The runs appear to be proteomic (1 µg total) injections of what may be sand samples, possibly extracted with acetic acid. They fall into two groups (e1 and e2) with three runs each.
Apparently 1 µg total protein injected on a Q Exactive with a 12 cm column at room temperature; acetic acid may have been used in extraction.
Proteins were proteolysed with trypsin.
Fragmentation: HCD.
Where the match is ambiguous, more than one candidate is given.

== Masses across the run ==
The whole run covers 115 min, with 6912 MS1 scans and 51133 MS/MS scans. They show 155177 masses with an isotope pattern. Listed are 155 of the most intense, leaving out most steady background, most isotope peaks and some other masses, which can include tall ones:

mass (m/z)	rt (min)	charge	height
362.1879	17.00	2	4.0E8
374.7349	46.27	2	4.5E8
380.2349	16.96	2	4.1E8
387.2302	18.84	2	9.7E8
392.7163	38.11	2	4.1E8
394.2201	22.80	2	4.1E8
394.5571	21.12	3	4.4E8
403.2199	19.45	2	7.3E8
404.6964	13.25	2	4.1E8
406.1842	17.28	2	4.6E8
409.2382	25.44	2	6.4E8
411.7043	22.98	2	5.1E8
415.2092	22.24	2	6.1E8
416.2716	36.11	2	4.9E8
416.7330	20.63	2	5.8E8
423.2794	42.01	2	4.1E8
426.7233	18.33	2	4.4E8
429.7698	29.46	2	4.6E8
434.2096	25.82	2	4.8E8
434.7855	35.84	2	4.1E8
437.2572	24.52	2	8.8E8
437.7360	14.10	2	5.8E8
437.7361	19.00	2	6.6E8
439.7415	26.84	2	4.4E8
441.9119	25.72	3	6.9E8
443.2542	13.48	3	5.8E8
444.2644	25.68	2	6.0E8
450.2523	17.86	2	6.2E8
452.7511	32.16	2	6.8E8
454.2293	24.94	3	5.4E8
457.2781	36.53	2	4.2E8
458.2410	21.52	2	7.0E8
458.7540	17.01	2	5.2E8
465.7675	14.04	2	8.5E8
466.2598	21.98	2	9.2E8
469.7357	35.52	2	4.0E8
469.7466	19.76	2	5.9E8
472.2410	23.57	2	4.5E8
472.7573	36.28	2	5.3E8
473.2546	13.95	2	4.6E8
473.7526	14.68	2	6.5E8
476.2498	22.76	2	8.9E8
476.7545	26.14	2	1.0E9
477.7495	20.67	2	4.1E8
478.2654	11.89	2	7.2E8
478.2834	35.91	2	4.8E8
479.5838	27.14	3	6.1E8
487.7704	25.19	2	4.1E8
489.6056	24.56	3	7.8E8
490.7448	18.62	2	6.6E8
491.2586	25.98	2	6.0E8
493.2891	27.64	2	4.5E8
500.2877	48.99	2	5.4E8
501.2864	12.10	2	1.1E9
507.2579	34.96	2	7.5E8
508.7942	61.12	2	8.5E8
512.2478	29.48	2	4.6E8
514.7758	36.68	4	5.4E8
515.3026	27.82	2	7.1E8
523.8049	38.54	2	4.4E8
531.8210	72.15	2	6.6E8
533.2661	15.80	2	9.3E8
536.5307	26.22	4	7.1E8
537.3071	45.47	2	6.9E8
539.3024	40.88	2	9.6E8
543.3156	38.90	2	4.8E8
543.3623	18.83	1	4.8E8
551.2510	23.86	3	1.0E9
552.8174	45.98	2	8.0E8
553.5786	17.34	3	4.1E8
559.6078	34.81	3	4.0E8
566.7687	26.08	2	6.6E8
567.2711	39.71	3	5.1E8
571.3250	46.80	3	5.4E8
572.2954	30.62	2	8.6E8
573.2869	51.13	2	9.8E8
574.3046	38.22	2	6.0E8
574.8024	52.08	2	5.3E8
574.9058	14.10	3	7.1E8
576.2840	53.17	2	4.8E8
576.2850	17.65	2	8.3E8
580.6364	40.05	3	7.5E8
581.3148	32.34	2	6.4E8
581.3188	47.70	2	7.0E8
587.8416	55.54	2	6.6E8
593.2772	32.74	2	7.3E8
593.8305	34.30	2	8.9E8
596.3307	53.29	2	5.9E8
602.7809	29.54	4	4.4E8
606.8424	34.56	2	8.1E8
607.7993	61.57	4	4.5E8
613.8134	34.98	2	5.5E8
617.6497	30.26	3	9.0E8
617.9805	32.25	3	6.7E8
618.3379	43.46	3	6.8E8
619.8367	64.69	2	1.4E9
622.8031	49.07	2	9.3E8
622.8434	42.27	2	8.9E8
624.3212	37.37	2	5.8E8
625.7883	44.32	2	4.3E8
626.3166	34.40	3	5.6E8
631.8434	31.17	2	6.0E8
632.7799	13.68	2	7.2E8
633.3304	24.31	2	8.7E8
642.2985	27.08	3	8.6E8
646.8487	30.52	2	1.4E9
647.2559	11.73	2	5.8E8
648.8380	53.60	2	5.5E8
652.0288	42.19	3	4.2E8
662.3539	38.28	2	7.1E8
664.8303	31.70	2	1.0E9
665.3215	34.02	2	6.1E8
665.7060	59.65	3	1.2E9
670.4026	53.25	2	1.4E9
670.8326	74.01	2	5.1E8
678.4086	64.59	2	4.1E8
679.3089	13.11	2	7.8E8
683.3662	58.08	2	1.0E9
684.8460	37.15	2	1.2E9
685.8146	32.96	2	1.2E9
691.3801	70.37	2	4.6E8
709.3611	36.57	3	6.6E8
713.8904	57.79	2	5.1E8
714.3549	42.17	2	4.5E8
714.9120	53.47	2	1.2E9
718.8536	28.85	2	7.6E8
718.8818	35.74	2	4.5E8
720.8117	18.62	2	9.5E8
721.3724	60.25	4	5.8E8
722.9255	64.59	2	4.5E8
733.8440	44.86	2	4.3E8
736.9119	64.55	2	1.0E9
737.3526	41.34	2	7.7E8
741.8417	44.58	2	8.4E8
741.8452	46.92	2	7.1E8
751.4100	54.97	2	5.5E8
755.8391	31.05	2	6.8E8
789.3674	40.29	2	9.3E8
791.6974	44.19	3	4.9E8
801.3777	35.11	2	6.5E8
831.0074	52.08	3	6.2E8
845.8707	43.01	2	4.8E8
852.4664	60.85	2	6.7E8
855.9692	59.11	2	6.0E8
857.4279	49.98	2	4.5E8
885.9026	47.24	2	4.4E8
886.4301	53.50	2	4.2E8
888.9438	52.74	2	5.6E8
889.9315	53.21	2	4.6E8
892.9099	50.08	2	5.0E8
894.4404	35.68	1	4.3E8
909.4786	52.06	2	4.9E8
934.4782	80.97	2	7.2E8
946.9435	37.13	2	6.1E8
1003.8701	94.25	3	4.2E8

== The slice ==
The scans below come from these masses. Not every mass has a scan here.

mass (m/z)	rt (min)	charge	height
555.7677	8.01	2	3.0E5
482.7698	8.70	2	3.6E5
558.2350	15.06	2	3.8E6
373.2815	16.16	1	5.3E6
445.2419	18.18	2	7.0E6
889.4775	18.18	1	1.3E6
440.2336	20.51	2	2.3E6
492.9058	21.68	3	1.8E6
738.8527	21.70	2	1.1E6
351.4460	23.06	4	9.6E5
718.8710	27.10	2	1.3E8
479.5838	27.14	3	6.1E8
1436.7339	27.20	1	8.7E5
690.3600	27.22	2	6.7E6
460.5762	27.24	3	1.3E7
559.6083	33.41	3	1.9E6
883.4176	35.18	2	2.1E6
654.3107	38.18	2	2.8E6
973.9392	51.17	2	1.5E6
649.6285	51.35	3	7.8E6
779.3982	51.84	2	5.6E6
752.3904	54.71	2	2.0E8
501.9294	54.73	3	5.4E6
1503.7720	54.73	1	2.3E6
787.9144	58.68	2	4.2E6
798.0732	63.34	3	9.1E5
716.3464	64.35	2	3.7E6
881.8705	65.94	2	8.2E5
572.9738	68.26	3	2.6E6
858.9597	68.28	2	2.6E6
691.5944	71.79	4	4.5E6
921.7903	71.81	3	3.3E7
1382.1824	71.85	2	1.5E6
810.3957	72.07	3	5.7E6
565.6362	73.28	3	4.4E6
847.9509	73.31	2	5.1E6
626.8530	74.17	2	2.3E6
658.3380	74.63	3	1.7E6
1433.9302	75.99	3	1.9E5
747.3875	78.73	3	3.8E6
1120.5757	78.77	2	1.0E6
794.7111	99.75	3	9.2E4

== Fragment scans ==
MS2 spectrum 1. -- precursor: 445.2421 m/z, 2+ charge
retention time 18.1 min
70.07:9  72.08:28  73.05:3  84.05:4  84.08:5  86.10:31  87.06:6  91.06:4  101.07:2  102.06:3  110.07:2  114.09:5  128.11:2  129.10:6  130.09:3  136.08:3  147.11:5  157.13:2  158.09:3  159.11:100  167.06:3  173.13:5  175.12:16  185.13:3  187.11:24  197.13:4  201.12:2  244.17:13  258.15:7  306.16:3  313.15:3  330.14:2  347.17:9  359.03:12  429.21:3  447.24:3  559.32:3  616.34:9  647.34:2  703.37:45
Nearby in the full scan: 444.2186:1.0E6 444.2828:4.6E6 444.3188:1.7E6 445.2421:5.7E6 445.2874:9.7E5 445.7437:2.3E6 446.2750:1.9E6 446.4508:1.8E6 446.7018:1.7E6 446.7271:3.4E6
Top candidate: SVSGIVGDR
Confidence: firm
Ions assigned:
- 72.08: immonium V
- 86.10: immonium L/I
- 158.09: y1-NH3
- 159.11: a2
- 175.12: y1
- 187.11: b2
- 258.15: SGI internal
- 313.15: b4-H2O
- 330.14: y3-NH3
- 347.17: y3
- 429.21: y4-NH3
- 559.32: y5
- 616.34: y6
- 703.37: y7

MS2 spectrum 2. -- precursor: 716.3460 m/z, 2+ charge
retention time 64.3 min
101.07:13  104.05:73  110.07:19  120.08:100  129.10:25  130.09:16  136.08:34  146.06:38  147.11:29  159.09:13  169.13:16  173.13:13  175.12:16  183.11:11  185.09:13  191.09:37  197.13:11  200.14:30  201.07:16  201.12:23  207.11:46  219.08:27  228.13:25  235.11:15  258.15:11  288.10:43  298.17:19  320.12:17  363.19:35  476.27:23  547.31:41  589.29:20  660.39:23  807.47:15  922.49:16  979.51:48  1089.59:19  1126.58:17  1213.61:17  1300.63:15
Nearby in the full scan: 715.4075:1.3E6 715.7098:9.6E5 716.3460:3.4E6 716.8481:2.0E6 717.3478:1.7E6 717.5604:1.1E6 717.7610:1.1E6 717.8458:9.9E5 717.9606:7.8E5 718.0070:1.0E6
Top candidate: MSSFGDFIALSEK
Confidence: firm
Ions assigned:
- 104.05: immonium M
- 120.08: immonium F
- 129.10: y1-H2O
- 130.09: y1-NH3
- 147.11: y1
- 173.13: LS-CO internal
- 183.11: LS-H2O internal
- 191.09: a2
- 201.07: b2-H2O
- 201.12: LS internal
- 207.11: SF-CO internal
- 219.08: b2
- 235.11: SF internal
- 258.15: y2-H2O
- 288.10: b3-H2O
- 320.12: FGD internal
- 363.19: y3
- 476.27: y4
- 547.31: y5
- 660.39: y6
- 807.47: y7
- 922.49: y8
- 979.51: y9
- 1126.58: y10
- 1213.61: y11
- 1300.63: y12

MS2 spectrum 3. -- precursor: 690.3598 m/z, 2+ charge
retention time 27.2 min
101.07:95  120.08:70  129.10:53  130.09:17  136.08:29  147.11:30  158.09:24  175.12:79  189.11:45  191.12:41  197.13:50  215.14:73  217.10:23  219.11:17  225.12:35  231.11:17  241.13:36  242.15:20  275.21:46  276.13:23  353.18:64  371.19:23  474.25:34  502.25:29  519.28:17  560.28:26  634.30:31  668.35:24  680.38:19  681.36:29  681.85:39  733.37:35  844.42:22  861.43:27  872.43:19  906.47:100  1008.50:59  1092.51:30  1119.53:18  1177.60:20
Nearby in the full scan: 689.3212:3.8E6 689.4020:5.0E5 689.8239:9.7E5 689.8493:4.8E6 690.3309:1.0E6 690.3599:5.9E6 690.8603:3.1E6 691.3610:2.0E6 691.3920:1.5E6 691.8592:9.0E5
Top candidate: CITRPETAYGLR
Confidence: firm
Ions assigned:
- 136.08: immonium Y
- 158.09: y1-NH3
- 175.12: y1
- 189.11: a2
- 217.10: b2
- 474.25: b4
- 680.38: y6
- 681.36: p-H2O 2+
- 681.85: p-NH3 2+
- 872.43: b8
- 906.47: y8
- 1092.51: b10

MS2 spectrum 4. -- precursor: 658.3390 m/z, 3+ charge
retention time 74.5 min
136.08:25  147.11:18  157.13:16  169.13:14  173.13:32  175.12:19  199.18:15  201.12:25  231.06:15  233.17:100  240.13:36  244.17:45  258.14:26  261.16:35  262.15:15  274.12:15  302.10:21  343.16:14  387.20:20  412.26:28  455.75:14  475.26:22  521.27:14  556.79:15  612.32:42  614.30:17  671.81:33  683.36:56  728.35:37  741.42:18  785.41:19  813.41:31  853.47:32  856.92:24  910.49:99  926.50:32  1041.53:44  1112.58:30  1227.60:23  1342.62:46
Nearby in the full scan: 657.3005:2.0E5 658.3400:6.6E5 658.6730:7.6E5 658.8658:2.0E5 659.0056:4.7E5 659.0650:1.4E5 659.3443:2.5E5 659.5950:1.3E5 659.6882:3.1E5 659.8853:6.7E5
Top candidate: LFGSLIDDAMGGIAHNVSR
Confidence: firm
Ions assigned:
- 173.13: SL-CO internal
- 175.12: y1
- 201.12: SL internal
- 231.06: DD internal
- 233.17: a2
- 240.13: GSL-H2O internal
- 258.14: GSL internal
- 261.16: b2
- 262.15: y2
- 302.10: DDA internal
- 387.20: b4-H2O
- 455.75: y9 2+
- 475.26: y4
- 521.27: y10 2+
- 556.79: y11 2+
- 612.32: y5
- 614.30: y12 2+
- 671.81: y13 2+
- 683.36: y6
- 728.35: y14 2+
- 853.47: y8
- 856.92: y17 2+
- 910.49: y9
- 1041.53: y10
- 1112.58: y11
- 1227.60: y12
- 1342.62: y13

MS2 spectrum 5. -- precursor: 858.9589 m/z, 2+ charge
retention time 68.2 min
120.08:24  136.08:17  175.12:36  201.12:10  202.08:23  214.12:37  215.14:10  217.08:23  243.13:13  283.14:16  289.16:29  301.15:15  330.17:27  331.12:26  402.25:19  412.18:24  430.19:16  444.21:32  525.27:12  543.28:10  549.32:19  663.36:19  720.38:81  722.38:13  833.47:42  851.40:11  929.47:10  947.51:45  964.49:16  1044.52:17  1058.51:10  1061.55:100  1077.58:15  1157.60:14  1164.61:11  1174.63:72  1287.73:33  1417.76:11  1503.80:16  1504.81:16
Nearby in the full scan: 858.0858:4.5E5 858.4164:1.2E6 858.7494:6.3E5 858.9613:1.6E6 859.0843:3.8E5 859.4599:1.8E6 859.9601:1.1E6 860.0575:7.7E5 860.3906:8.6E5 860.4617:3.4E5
Top candidate: VNSELLNNLGNFINR
Confidence: firm
Ions assigned:
- 120.08: immonium F
- 175.12: y1
- 202.08: NS internal
- 214.12: b2
- 215.14: EL-CO internal
- 217.08: SE internal
- 243.13: EL internal
- 283.14: b3-H2O
- 289.16: y2
- 301.15: b3
- 330.17: SEL internal
- 331.12: NSE internal
- 402.25: y3
- 412.18: b4-H2O
- 430.19: b4
- 444.21: NSEL internal
- 525.27: b5-H2O
- 543.28: b5
- 549.32: y4
- 663.36: y5
- 720.38: y6
- 833.47: y7
- 947.51: y8
- 1044.52: y9-NH3
- 1061.55: y9
- 1157.60: y10-NH3
- 1174.63: y10
- 1287.73: y11
- 1503.80: y13
- 1504.81: y13 isotope

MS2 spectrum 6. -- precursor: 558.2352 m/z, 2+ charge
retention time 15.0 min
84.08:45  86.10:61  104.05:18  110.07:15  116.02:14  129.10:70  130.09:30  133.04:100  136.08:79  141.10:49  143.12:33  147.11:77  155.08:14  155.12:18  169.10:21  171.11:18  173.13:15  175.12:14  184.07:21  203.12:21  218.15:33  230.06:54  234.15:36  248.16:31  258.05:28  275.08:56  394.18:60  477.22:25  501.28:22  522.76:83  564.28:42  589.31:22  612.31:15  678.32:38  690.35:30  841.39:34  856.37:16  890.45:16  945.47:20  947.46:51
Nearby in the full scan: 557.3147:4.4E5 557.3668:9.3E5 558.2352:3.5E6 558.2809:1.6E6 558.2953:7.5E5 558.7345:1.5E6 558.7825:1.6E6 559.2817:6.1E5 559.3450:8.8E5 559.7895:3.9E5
Top candidate: C[Carbamidomethyl]NYNGLC[Carbamidomethyl]SK
Confidence: firm
Ions assigned:
- 84.08: immonium K-NH3
- 86.10: immonium L/I
- 129.10: y1-H2O
- 130.09: y1-NH3
- 133.04: a1
- 136.08: immonium Y
- 143.12: GL-CO internal
- 147.11: y1
- 171.11: GL internal
- 234.15: y2
- 258.05: b2-NH3
- 275.08: b2
- 394.18: y3
- 564.28: y5
- 678.32: y6
- 841.39: y7

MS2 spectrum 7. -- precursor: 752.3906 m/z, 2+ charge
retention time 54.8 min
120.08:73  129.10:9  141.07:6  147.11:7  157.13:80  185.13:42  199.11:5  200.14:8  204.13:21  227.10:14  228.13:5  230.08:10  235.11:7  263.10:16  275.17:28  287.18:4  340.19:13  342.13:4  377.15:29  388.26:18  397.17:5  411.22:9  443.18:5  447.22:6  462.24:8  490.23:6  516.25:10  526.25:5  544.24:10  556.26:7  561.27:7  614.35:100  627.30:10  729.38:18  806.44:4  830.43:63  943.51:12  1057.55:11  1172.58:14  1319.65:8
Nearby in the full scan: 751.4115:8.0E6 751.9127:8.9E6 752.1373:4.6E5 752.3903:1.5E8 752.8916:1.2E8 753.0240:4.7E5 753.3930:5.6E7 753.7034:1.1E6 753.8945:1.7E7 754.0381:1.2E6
Top candidate: AIFDNITDPELAGK
Confidence: firm
Ions assigned:
- 120.08: immonium F
- 129.10: y1-H2O
- 147.11: y1
- 157.13: a2
- 185.13: b2
- 199.11: PE-CO internal
- 200.14: NI-CO internal
- 204.13: y2
- 227.10: PE internal
- 228.13: NI internal
- 230.08: DN internal
- 235.11: FD-CO internal
- 263.10: FD internal
- 275.17: y3
- 340.19: PEL internal
- 342.13: DPE internal
- 377.15: FDN internal
- 388.26: y4
- 411.22: PELA internal
- 443.18: TDPE internal
- 447.22: b4
- 490.23: IFDN internal
- 544.24: b5-NH3
- 561.27: b5
- 614.35: y6
- 729.38: y7
- 830.43: y8
- 943.51: y9
- 1057.55: y10
- 1172.58: y11
- 1319.65: y12

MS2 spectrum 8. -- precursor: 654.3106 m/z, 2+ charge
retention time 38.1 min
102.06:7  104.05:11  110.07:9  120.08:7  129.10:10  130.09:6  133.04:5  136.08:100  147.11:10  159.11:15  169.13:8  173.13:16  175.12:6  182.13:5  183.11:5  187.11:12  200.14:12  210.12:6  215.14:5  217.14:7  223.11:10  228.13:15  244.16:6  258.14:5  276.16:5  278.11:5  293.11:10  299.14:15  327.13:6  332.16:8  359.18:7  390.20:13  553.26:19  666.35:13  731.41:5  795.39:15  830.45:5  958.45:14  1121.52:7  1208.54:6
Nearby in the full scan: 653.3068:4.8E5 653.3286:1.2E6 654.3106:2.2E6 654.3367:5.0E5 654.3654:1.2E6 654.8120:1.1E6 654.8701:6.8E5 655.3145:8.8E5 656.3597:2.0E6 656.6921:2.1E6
Top candidate: VSYYEIYNEK
Confidence: firm
Ions assigned:
- 102.06: immonium E
- 129.10: y1-H2O
- 130.09: y1-NH3
- 136.08: immonium Y
- 147.11: y1
- 159.11: a2
- 187.11: b2
- 258.14: y2-H2O
- 276.16: y2
- 278.11: YN internal
- 293.11: YE internal
- 299.14: YY-CO internal
- 327.13: YY internal
- 332.16: b3-H2O
- 390.20: y3
- 553.26: y4
- 666.35: y5
- 795.39: y6
- 958.45: y7
- 1121.52: y8
- 1208.54: y9

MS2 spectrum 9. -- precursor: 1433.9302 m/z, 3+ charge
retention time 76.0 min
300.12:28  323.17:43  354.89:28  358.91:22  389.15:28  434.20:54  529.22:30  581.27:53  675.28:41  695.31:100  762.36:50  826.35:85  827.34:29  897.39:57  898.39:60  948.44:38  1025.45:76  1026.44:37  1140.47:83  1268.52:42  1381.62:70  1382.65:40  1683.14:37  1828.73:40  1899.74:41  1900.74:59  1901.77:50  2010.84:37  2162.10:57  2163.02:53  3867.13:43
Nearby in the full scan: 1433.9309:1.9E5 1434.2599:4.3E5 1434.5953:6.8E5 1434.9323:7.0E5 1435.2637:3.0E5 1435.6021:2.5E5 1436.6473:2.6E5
Top candidate: EGVMEFMLNNHPLDC[Carbamidomethyl]PIC[Carbamidomethyl]DQGGEC[Carbamidomethyl]DLQDQAMNFGSDR
Confidence: good
Ions assigned:
- 434.20: y4
- 581.27: y5
- 675.28: b6-H2O
- 695.31: y6
- 826.35: y7
- 897.39: y8
- 898.39: y8 isotope
- 1025.45: y9
- 1140.47: y10
- 1268.52: y11
- 1381.62: y12
- 1899.74: y17
- 1900.74: y17 isotope

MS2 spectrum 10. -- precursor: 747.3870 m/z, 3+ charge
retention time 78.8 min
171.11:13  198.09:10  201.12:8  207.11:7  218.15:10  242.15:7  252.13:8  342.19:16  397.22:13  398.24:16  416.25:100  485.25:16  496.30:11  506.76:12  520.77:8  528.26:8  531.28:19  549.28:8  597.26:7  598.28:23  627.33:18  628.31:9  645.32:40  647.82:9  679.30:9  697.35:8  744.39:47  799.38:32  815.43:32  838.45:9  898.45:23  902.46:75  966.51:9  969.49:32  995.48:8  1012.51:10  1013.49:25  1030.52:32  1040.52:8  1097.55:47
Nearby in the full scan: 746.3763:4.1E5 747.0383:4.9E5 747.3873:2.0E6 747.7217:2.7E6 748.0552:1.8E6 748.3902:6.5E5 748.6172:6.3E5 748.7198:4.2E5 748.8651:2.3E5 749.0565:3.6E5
Top candidate: MPIWVGDVAAGIQSAVNDPTAK
Confidence: firm
Ions assigned:
- 171.11: VA internal
- 201.12: y2-NH3
- 218.15: y2
- 242.15: IQ internal
- 342.19: b3
- 398.24: y4-H2O
- 416.25: y4
- 496.30: PIWV internal
- 506.76: y10-H2O 2+
- 528.26: b4
- 531.28: y5
- 627.33: b5
- 645.32: y6
- 744.39: y7
- 799.38: b7
- 815.43: y8
- 898.45: b8
- 902.46: y9
- 969.49: b9
- 1012.51: y10-H2O
- 1013.49: y10-NH3
- 1030.52: y10
- 1040.52: b10
- 1097.55: b11

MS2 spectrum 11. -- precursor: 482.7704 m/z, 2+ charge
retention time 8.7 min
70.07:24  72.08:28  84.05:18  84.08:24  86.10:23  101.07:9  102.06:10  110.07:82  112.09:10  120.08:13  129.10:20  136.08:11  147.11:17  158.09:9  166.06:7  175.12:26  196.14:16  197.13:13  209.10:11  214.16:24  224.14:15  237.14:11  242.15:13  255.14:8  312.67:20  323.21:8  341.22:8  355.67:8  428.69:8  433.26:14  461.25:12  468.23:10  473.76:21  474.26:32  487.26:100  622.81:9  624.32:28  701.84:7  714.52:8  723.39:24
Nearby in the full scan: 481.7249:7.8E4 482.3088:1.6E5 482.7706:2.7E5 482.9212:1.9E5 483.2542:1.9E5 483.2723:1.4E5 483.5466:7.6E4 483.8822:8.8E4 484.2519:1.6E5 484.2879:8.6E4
Top candidate: QLVHPASGR
Confidence: firm
Ions assigned:
- 70.07: immonium P
- 72.08: immonium V
- 84.05: immonium Q-NH3
- 86.10: immonium L/I
- 101.07: a1
- 110.07: immonium H
- 112.09: immonium R-NH3
- 158.09: y1-NH3
- 175.12: y1
- 214.16: a2
- 224.14: b2-H2O
- 237.14: VH internal
- 242.15: b2
- 312.67: y6 2+
- 323.21: b3-H2O
- 341.22: b3
- 461.25: b4-NH3
- 473.76: p-H2O 2+
- 474.26: p-NH3 2+
- 487.26: y5
- 624.32: y6
- 723.39: y7

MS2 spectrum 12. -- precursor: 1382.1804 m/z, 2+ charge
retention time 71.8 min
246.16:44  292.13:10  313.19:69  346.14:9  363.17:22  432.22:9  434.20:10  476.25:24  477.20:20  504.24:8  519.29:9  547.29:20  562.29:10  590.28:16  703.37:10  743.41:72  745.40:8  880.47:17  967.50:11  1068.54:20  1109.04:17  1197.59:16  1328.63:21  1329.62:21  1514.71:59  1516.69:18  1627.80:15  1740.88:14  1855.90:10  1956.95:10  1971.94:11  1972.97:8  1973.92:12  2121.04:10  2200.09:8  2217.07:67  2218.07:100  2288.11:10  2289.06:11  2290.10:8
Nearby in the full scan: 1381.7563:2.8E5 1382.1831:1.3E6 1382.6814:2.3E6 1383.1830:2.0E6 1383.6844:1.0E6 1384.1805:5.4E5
Top candidate: AIQYAPYTDLIWMETSHPTIADAR
Confidence: firm
Ions assigned:
- 246.16: y2
- 292.13: QY internal
- 313.19: b3
- 363.17: QYA internal
- 432.22: y4
- 476.25: b4
- 477.20: PYTD internal
- 519.29: a5
- 547.29: b5
- 590.28: PYTDL internal
- 703.37: PYTDLI internal
- 743.41: y7
- 880.47: y8
- 967.50: y9
- 1068.54: y10
- 1109.04: y19 2+
- 1197.59: y11
- 1328.63: y12
- 1514.71: y13
- 1627.80: y14
- 1740.88: y15
- 1855.90: y16
- 1956.95: y17
- 2217.07: y19
- 2218.07: y19 isotope
- 2288.11: y20

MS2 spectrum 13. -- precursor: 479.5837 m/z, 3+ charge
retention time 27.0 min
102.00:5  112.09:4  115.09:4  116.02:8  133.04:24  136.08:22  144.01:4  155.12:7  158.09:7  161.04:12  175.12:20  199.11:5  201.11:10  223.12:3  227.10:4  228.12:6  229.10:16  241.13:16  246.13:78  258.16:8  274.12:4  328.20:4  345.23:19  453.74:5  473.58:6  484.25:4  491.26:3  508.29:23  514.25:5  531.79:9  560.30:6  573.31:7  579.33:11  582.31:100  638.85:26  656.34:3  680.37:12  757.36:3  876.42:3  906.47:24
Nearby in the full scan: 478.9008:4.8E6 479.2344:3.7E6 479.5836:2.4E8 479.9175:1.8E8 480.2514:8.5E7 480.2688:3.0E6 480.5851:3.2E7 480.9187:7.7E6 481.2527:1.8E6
Compared with scan 3, this peptide measures about 57.02 Da heavier. The peaks in common include that scan's y1, y6 and y8. Moved by the same mass: scan 3's b2 to 274.12.
Top candidate: C[Carbamidomethyl]ITRPETAYGLR
Confidence: firm
Ions assigned:
- 112.09: immonium R-NH3
- 133.04: a1
- 136.08: immonium Y
- 158.09: y1-NH3
- 175.12: y1
- 199.11: PE-CO internal
- 227.10: PE internal
- 246.13: a2
- 258.16: TR internal
- 274.12: b2
- 328.20: y3-NH3
- 345.23: y3
- 453.74: y8 2+
- 473.58: p-H2O 3+
- 484.25: TRPE internal
- 491.26: y4-NH3
- 508.29: y4
- 514.25: b4-NH3
- 531.79: y9 2+
- 573.31: y10-H2O 2+
- 579.33: y5
- 582.31: y10 2+
- 638.85: y11 2+
- 680.37: y6
- 757.36: b6
- 906.47: y8

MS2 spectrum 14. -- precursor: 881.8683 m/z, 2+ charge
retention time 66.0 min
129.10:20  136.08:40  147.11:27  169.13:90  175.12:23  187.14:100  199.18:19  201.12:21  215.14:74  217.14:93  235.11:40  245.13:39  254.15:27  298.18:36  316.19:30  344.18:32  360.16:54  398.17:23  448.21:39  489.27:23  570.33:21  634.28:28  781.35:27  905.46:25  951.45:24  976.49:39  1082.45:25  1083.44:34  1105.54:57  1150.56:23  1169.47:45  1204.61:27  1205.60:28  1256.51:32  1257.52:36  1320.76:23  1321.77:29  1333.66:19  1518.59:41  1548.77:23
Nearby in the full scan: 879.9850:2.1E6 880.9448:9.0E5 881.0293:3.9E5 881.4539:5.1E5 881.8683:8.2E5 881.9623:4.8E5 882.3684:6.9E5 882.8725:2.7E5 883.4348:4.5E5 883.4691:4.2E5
Top candidate: LMDFSSGDEFWDDAK
Confidence: firm
Ions assigned:
- 129.10: y1-H2O
- 147.11: y1
- 201.12: y2-NH3
- 217.14: a2
- 245.13: b2
- 360.16: b3
- 448.21: y4
- 634.28: y5
- 781.35: y6
- 1082.45: y9
- 1083.44: y9 isotope
- 1169.47: y10
- 1256.51: y11
- 1257.52: y11 isotope
- 1518.59: y13

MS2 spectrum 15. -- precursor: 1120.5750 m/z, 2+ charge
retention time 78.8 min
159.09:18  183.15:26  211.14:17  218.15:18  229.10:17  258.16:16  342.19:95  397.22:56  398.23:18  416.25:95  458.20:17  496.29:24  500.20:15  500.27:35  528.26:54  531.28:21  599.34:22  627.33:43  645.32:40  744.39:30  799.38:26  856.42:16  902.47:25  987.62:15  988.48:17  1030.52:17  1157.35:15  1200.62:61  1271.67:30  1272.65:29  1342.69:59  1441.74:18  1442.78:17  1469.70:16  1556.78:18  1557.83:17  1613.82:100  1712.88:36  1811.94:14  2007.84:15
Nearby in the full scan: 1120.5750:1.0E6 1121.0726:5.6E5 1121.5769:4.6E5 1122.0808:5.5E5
The same neutral mass as scan 10, at another charge and at about the same time. Shared peaks include scan 10's b7, y2, y4, y5, y6, y7, y9 and y10.
Top candidate: MPIWVGDVAAGIQSAVNDPTAK
Confidence: firm
Ions assigned:
- 159.09: immonium W
- 183.15: PI-CO internal
- 211.14: PI internal
- 218.15: y2
- 229.10: b2
- 342.19: b3
- 397.22: PIW internal
- 398.23: y4-H2O
- 416.25: y4
- 458.20: WVGD internal
- 496.29: PIWV internal
- 500.27: a4
- 528.26: b4
- 531.28: y5
- 599.34: a5
- 627.33: b5
- 645.32: y6
- 744.39: y7
- 799.38: b7
- 902.47: y9
- 1030.52: y10
- 1200.62: y12
- 1271.67: y13
- 1342.69: y14
- 1441.74: y15
- 1556.78: y16
- 1613.82: y17
- 1712.88: y18

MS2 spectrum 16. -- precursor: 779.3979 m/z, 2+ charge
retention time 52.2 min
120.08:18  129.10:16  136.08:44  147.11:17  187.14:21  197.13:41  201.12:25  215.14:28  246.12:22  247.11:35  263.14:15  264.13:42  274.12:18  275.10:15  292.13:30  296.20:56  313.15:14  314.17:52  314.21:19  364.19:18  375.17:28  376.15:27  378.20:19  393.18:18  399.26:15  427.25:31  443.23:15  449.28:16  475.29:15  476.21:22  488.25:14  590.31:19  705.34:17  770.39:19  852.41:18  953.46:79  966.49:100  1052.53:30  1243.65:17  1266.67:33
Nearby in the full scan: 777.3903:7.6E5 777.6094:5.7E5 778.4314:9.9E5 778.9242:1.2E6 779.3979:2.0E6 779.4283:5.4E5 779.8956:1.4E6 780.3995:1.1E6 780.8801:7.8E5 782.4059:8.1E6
Top candidate: QYTLVTFDDTNIK
Confidence: firm
Ions assigned:
- 120.08: immonium F
- 129.10: y1-H2O
- 136.08: immonium Y
- 147.11: y1
- 187.14: TL-CO internal
- 197.13: TL-H2O internal
- 201.12: VT internal
- 215.14: TL internal
- 264.13: a2
- 274.12: b2-H2O
- 275.10: b2-NH3
- 292.13: b2
- 296.20: TLV-H2O internal
- 314.21: TLV internal
- 375.17: b3-H2O
- 376.15: b3-NH3
- 393.18: b3
- 475.29: y4
- 488.25: b4-H2O
- 590.31: y5
- 705.34: y6
- 770.39: p-H2O 2+
- 852.41: y7
- 953.46: y8
- 1052.53: y9
- 1266.67: y11

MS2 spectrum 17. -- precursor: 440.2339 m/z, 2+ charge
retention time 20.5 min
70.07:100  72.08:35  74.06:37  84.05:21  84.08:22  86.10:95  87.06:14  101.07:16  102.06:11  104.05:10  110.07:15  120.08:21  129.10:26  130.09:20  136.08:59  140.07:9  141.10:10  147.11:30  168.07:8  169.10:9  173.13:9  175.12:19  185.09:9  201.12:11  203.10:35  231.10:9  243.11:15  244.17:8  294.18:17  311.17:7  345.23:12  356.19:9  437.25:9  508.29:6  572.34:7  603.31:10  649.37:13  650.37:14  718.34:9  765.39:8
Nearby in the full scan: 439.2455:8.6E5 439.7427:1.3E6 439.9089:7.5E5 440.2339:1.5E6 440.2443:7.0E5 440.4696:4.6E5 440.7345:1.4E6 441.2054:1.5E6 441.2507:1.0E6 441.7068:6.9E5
Top candidate: TENQLFK
Confidence: speculative
Ions assigned:
- 74.06: a1
- 84.05: immonium E-H2O
- 84.08: immonium K-NH3
- 86.10: immonium L/I
- 87.06: immonium N
- 101.07: immonium Q
- 102.06: immonium E
- 120.08: immonium F
- 129.10: y1-H2O
- 130.09: y1-NH3
- 147.11: y1
- 203.10: a2
- 231.10: b2
- 294.18: y2
- 356.19: NQL internal
- 649.37: y5

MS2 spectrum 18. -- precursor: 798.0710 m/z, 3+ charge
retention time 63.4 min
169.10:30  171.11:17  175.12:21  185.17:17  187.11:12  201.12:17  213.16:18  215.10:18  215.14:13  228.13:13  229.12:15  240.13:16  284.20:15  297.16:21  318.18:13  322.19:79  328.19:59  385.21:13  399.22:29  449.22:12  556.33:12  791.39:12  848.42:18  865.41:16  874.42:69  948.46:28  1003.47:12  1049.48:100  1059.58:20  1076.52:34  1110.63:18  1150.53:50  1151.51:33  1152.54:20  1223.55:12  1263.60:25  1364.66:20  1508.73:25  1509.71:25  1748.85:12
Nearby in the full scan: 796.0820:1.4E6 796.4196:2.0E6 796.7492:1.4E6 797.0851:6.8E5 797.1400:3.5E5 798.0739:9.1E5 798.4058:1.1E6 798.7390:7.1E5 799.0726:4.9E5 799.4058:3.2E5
Top candidate: VDIVAFPAAGSTITPSHSFGDFR
Confidence: firm
Ions assigned:
- 169.10: PA internal
- 171.11: VA internal
- 175.12: y1
- 185.17: IV-CO internal
- 187.11: a2
- 201.12: DI-CO internal
- 213.16: IV internal
- 215.10: b2
- 215.14: TI internal
- 229.12: DI internal
- 240.13: PAA internal
- 284.20: IVA internal
- 297.16: PAAG internal
- 318.18: VAF internal
- 322.19: y2
- 328.19: b3
- 399.22: DIVA internal
- 874.42: y17 2+
- 1049.48: y9
- 1150.53: y10
- 1263.60: y11
- 1364.66: y12
- 1508.73: y14

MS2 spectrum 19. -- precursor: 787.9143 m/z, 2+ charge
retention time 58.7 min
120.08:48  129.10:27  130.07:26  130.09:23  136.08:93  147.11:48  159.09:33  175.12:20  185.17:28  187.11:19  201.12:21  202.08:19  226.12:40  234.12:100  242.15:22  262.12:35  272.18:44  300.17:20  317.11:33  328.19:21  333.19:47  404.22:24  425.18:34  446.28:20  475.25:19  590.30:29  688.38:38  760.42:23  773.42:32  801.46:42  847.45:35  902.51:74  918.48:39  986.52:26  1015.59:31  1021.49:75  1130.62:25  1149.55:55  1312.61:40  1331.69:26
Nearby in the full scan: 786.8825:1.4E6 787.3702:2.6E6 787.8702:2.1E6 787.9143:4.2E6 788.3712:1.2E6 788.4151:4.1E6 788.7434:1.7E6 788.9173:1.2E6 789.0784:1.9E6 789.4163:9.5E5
Top candidate: GSVSNDLTLNQLWK
Confidence: firm
Ions assigned:
- 129.10: y1-H2O
- 130.09: y1-NH3
- 147.11: y1
- 159.09: immonium W
- 226.12: b3-H2O
- 317.11: SND internal
- 333.19: y2
- 446.28: y3
- 688.38: y5
- 801.46: y6
- 902.51: y7
- 1015.59: y8
- 1130.62: y9
- 1331.69: y11

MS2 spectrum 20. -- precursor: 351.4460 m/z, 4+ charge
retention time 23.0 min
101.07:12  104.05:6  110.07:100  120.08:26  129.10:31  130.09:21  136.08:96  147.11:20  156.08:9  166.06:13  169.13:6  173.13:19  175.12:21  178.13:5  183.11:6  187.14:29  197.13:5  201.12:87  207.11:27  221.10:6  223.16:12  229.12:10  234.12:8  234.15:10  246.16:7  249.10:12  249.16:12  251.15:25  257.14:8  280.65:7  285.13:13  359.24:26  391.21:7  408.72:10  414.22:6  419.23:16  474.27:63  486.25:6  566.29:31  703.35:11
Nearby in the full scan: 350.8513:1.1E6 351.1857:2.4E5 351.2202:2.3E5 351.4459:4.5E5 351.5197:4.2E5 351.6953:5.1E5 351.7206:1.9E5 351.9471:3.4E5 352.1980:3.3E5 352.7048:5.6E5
Top candidate: TIQHLIHHFEK
Confidence: tentative
Ions assigned:
- 101.07: immonium Q
- 110.07: immonium H
- 120.08: immonium F
- 129.10: y1-H2O
- 130.09: y1-NH3
- 147.11: y1
- 187.14: a2
- 197.13: b2-H2O
- 280.65: y4 2+

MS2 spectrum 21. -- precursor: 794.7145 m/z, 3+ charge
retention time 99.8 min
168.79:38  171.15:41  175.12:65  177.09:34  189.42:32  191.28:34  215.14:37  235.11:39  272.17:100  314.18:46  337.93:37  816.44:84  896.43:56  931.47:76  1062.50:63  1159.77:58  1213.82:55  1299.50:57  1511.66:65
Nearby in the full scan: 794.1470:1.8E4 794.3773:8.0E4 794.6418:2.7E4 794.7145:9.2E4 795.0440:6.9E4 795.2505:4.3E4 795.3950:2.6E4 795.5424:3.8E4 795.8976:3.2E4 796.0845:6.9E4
Top candidate: MTLEAIASWMNAMDTSGWIPR as its M+1 isotope
Confidence: good
Ions assigned:
- 175.12: y1
- 272.17: y2
- 816.44: y7
- 931.47: y8
- 1062.50: y9

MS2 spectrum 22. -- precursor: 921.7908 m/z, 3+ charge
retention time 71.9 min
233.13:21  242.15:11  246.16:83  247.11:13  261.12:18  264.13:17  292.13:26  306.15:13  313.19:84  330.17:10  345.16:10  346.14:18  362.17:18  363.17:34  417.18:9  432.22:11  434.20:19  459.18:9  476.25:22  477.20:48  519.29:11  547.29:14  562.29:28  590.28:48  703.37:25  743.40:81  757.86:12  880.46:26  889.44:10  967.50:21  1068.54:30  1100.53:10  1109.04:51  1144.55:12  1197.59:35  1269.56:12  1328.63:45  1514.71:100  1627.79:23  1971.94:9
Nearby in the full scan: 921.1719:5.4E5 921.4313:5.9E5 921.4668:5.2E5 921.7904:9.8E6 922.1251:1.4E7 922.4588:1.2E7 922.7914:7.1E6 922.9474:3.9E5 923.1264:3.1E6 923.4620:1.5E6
Same neutral mass as scan 12, at another charge and at about the same time. The peaks in common include scan 12's y8, y9, y10, y11, y12, y13, y14 and y19 2+.
Top candidate: AIQYAPYTDLIWMETSHPTIADAR
Confidence: firm
Ions assigned:
- 233.13: PY-CO internal
- 242.15: IQ internal
- 246.16: y2
- 261.12: PY internal
- 264.13: QY-CO internal
- 292.13: QY internal
- 313.19: b3
- 330.17: TDL internal
- 362.17: PYT internal
- 363.17: QYA internal
- 432.22: y4
- 476.25: b4
- 477.20: PYTD internal
- 519.29: a5
- 547.29: b5
- 590.28: PYTDL internal
- 703.37: PYTDLI internal
- 743.40: y7
- 757.86: y13 2+
- 880.46: y8
- 967.50: y9
- 1068.54: y10
- 1100.53: y19-NH3 2+
- 1109.04: y19 2+
- 1144.55: y20 2+
- 1197.59: y11
- 1328.63: y12
- 1514.71: y13
- 1627.79: y14

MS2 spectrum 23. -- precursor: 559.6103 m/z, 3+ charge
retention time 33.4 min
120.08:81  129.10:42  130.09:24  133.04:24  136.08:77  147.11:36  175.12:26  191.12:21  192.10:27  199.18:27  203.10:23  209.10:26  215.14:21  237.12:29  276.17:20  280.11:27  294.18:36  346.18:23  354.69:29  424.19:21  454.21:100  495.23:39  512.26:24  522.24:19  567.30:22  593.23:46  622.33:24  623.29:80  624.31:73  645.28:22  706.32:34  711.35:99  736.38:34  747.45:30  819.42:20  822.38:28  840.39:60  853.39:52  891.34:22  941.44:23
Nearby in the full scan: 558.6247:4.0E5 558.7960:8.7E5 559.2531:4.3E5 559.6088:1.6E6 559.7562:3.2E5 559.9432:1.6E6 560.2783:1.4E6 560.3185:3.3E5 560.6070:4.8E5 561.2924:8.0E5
Top candidate: TGQHAQLTESGIC[Carbamidomethyl]FK
Confidence: firm
Ions assigned:
- 120.08: immonium F
- 129.10: y1-H2O
- 130.09: y1-NH3
- 133.04: immonium C(cam)
- 147.11: y1
- 209.10: HA internal
- 215.14: LT internal
- 276.17: y2-H2O
- 294.18: y2
- 424.19: b4
- 454.21: y3
- 495.23: b5
- 567.30: y4
- 623.29: b6
- 624.31: y5
- 711.35: y6
- 736.38: b7
- 822.38: y7-H2O
- 840.39: y7
- 941.44: y8

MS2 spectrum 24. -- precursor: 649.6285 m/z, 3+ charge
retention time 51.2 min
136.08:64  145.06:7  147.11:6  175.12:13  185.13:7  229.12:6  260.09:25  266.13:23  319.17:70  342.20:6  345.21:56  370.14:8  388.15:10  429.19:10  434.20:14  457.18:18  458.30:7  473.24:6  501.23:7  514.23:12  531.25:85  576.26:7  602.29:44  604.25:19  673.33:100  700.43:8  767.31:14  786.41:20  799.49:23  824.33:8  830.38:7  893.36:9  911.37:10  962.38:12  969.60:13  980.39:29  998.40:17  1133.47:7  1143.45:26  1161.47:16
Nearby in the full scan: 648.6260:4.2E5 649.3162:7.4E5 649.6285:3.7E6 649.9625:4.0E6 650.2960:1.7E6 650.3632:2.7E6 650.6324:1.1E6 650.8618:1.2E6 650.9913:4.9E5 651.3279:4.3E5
Top candidate: DFGHFYGSSYIAAPDGSR
Confidence: firm
Ions assigned:
- 136.08: immonium Y
- 145.06: GS internal
- 175.12: y1
- 185.13: IA internal
- 260.09: DGS internal
- 266.13: y5 2+
- 319.17: y3
- 429.19: a4
- 434.20: y4
- 457.18: b4
- 514.23: y5-NH3
- 531.25: y5
- 576.26: a5
- 602.29: y6
- 604.25: b5
- 673.33: y7
- 767.31: b6
- 786.41: y8
- 893.36: b8-H2O
- 911.37: b8
- 980.39: b9-H2O
- 998.40: b9
- 1133.47: a10
- 1143.45: b10-H2O
- 1161.47: b10

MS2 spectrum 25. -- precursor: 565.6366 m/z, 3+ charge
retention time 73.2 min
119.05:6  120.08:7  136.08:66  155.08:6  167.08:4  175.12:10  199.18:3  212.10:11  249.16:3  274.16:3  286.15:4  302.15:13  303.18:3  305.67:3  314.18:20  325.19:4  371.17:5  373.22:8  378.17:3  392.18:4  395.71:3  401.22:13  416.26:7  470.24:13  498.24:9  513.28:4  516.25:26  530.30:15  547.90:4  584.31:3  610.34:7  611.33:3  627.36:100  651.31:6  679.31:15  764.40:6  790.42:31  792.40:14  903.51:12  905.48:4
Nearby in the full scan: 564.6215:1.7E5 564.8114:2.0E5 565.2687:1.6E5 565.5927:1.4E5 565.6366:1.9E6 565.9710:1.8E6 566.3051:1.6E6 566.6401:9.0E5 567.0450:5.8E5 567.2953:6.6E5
Top candidate: PGFVDYLLYPNIQR
Confidence: firm
Ions assigned:
- 120.08: immonium F
- 136.08: immonium Y
- 155.08: b2
- 175.12: y1
- 212.10: PN internal
- 274.16: a3
- 286.15: y2-NH3
- 302.15: b3
- 305.67: y5-NH3 2+
- 314.18: y5 2+
- 325.19: PNI internal
- 373.22: a4
- 378.17: VDY internal
- 392.18: DYL internal
- 395.71: y6 2+
- 401.22: b4
- 416.26: y3
- 498.24: b5-H2O
- 513.28: y4-NH3
- 516.25: b5
- 530.30: y4
- 610.34: y5-NH3
- 627.36: y5
- 651.31: a6
- 679.31: b6
- 764.40: a7
- 790.42: y6
- 792.40: b7
- 903.51: y7
- 905.48: b8

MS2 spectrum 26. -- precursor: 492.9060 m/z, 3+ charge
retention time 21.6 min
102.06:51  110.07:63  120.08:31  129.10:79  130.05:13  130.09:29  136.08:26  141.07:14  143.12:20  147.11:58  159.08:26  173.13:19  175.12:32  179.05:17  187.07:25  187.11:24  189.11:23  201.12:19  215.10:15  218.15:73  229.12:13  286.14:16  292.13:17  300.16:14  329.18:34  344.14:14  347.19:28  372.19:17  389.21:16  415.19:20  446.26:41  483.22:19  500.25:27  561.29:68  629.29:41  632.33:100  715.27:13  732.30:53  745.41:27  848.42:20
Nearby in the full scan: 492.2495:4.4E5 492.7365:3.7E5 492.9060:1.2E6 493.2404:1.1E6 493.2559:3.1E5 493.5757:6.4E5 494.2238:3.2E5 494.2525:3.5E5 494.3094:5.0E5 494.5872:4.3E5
Top candidate: KQDQECLADVEAK
Confidence: firm
Ions assigned:
- 102.06: immonium E
- 120.08: b2-H2O 2+
- 129.10: y1-H2O
- 130.09: y1-NH3
- 147.11: y1
- 159.08: AD-CO internal
- 187.07: AD internal
- 187.11: DV-CO internal
- 201.12: y2-NH3
- 215.10: DV internal
- 218.15: y2
- 229.12: VE internal
- 286.14: ADV internal
- 300.16: LAD internal
- 329.18: y3-H2O
- 344.14: DVE internal
- 347.19: y3
- 372.19: b3
- 415.19: ADVE internal
- 446.26: y4
- 483.22: b4-NH3
- 500.25: b4
- 561.29: y5
- 629.29: b5
- 632.33: y6
- 715.27: b6-NH3
- 732.30: b6
- 745.41: y7
- 848.42: y8

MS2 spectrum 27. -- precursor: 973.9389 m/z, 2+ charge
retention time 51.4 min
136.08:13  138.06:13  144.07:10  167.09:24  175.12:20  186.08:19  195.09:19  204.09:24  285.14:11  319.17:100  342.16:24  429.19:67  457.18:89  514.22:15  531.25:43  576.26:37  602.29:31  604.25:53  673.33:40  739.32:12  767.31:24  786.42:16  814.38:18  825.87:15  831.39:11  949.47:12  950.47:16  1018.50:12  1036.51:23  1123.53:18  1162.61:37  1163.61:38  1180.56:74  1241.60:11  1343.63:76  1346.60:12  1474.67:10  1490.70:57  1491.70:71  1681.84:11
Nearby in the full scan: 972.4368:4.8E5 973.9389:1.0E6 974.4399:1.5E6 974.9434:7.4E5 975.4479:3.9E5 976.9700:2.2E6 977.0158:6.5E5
The same neutral mass as scan 24, in a different charge state and at about the same time. Shared peaks include that scan's b5, b6, y1, y3, y5, y6, y7 and y8.
Top candidate: DFGHFYGSSYIAAPDGSR
Confidence: firm
Ions assigned:
- 136.08: immonium Y
- 167.09: GH-CO internal
- 175.12: y1
- 195.09: GH internal
- 285.14: HF internal
- 319.17: y3
- 342.16: FGH internal
- 429.19: a4
- 457.18: b4
- 514.22: y5-NH3
- 531.25: y5
- 576.26: a5
- 602.29: y6
- 604.25: b5
- 673.33: y7
- 739.32: a6
- 767.31: b6
- 786.42: y8
- 814.38: y15 2+
- 949.47: y9
- 1018.50: y10-H2O
- 1036.51: y10
- 1123.53: y11
- 1180.56: y12
- 1343.63: y13
- 1490.70: y14
- 1491.70: y14 isotope

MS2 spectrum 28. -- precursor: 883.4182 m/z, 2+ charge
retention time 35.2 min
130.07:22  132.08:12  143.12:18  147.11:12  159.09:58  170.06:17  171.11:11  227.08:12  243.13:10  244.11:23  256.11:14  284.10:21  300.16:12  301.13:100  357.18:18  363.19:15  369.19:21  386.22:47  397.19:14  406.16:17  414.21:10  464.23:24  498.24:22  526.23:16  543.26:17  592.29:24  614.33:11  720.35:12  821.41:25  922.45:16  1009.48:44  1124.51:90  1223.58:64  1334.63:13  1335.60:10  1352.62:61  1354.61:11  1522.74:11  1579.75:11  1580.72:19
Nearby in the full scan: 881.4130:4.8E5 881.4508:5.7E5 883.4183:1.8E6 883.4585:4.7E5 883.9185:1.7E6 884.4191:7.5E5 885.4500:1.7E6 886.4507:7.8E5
Top candidate: WGGIEVDSTTQQTSEK
Confidence: firm
Ions assigned:
- 143.12: GI-CO internal
- 147.11: y1
- 159.09: immonium W
- 171.11: GI internal
- 243.13: IE internal
- 244.11: b2
- 300.16: GIE internal
- 301.13: b3
- 357.18: GGIE internal
- 363.19: y3
- 386.22: a4
- 414.21: b4
- 464.23: y4
- 543.26: b5
- 592.29: y5
- 720.35: y6
- 821.41: y7
- 922.45: y8
- 1009.48: y9
- 1124.51: y10
- 1223.58: y11
- 1334.63: y12-H2O
- 1335.60: y12-NH3
- 1352.62: y12
- 1522.74: y14
- 1579.75: y15

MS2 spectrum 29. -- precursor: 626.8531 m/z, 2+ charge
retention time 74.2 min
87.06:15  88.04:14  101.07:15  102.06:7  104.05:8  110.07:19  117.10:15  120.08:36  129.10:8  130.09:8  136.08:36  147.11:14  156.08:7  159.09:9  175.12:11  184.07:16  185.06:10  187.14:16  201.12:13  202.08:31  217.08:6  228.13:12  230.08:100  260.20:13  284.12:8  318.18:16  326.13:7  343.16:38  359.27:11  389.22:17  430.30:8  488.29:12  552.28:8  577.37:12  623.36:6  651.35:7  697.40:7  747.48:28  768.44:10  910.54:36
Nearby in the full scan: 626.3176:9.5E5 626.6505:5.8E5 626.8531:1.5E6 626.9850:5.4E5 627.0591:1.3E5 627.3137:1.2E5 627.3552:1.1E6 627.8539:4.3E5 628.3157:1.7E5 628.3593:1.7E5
Top candidate: NDIYGIFAVLK
Confidence: firm
Ions assigned:
- 87.06: a1
- 88.04: immonium D
- 120.08: immonium F
- 129.10: y1-H2O
- 130.09: y1-NH3
- 136.08: immonium Y
- 147.11: y1
- 202.08: a2
- 230.08: b2
- 260.20: y2
- 318.18: GIF internal
- 326.13: b3-NH3
- 343.16: b3
- 359.27: y3
- 389.22: GIFA internal
- 430.30: y4
- 577.37: y5
- 747.48: y7
- 910.54: y8

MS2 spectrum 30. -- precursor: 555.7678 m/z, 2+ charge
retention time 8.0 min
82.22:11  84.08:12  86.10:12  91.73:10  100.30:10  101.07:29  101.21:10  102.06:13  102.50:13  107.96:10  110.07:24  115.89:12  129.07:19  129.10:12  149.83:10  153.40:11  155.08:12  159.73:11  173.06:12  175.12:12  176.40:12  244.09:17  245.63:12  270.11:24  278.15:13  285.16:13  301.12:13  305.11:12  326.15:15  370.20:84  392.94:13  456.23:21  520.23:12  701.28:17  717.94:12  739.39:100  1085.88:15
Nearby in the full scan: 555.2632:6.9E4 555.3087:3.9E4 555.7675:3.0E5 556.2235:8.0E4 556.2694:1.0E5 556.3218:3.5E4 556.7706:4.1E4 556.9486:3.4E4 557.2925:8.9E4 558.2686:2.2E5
Top candidate: no peptide assigned

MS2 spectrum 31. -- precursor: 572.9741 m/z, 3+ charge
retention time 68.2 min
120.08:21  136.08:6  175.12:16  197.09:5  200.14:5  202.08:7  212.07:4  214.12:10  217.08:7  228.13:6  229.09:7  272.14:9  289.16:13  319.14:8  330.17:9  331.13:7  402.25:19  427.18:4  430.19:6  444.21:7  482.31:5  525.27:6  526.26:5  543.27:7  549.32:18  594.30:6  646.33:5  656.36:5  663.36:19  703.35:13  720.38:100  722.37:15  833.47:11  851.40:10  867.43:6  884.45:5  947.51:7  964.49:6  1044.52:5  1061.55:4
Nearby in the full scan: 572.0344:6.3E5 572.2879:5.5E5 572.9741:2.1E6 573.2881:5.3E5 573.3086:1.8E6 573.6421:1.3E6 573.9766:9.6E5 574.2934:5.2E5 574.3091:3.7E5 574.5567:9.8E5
The same neutral mass as scan 5, at another charge and at about the same time. Shared peaks include that scan's y2, y3, y4, y5, y6, y7, y8 and y9.
Top candidate: VNSELLNNLGNFINR
Confidence: firm
Ions assigned:
- 120.08: immonium F
- 175.12: y1
- 197.09: b2-NH3
- 200.14: LN-CO internal
- 202.08: NS internal
- 214.12: b2
- 217.08: SE internal
- 228.13: LN internal
- 229.09: NN internal
- 272.14: y2-NH3
- 289.16: y2
- 319.14: GNF internal
- 330.17: SEL internal
- 331.13: NSE internal
- 402.25: y3
- 430.19: b4
- 444.21: NSEL internal
- 525.27: b5-H2O
- 543.27: b5
- 549.32: y4
- 646.33: y5-NH3
- 656.36: b6
- 663.36: y5
- 703.35: y6-NH3
- 720.38: y6
- 833.47: y7
- 867.43: b8-NH3
- 884.45: b8
- 947.51: y8
- 1044.52: y9-NH3
- 1061.55: y9

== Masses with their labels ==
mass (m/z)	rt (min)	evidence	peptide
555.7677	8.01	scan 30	unassigned
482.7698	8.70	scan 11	QLVHPASGR
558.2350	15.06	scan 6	C[Carbamidomethyl]NYNGLC[Carbamidomethyl]SK
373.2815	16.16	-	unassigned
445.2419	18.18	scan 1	SVSGIVGDR
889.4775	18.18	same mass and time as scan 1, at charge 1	SVSGIVGDR
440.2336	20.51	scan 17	TENQLFK (only a guess)
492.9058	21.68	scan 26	KQDQECLADVEAK
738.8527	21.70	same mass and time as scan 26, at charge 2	KQDQECLADVEAK
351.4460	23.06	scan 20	TIQHLIHHFEK (uncertain)
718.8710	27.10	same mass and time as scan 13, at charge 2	C[Carbamidomethyl]ITRPETAYGLR
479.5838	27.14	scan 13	C[Carbamidomethyl]ITRPETAYGLR
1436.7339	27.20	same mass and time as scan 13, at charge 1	C[Carbamidomethyl]ITRPETAYGLR
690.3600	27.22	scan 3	CITRPETAYGLR
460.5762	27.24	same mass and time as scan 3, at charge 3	CITRPETAYGLR
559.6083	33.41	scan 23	TGQHAQLTESGIC[Carbamidomethyl]FK
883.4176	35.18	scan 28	WGGIEVDSTTQQTSEK
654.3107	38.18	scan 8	VSYYEIYNEK
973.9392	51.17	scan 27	DFGHFYGSSYIAAPDGSR
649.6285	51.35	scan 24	DFGHFYGSSYIAAPDGSR
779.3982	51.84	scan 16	QYTLVTFDDTNIK
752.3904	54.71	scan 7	AIFDNITDPELAGK
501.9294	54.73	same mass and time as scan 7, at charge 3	AIFDNITDPELAGK
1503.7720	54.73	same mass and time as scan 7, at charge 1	AIFDNITDPELAGK
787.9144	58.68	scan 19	GSVSNDLTLNQLWK
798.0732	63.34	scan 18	VDIVAFPAAGSTITPSHSFGDFR
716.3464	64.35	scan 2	MSSFGDFIALSEK
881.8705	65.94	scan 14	LMDFSSGDEFWDDAK
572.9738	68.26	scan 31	VNSELLNNLGNFINR
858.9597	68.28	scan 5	VNSELLNNLGNFINR
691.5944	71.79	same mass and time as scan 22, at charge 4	AIQYAPYTDLIWMETSHPTIADAR
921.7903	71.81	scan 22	AIQYAPYTDLIWMETSHPTIADAR
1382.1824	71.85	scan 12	AIQYAPYTDLIWMETSHPTIADAR
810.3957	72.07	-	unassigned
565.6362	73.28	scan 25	PGFVDYLLYPNIQR
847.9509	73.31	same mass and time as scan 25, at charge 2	PGFVDYLLYPNIQR
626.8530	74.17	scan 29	NDIYGIFAVLK
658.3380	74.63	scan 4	LFGSLIDDAMGGIAHNVSR
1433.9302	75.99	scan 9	EGVMEFMLNNHPLDC[Carbamidomethyl]PIC[Carbamidomethyl]DQGGEC[Carbamidomethyl]DLQDQAMNFGSDR
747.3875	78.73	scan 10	MPIWVGDVAAGIQSAVNDPTAK
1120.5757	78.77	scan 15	MPIWVGDVAAGIQSAVNDPTAK
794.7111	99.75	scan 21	MTLEAIASWMNAMDTSGWIPR as its M+1 isotope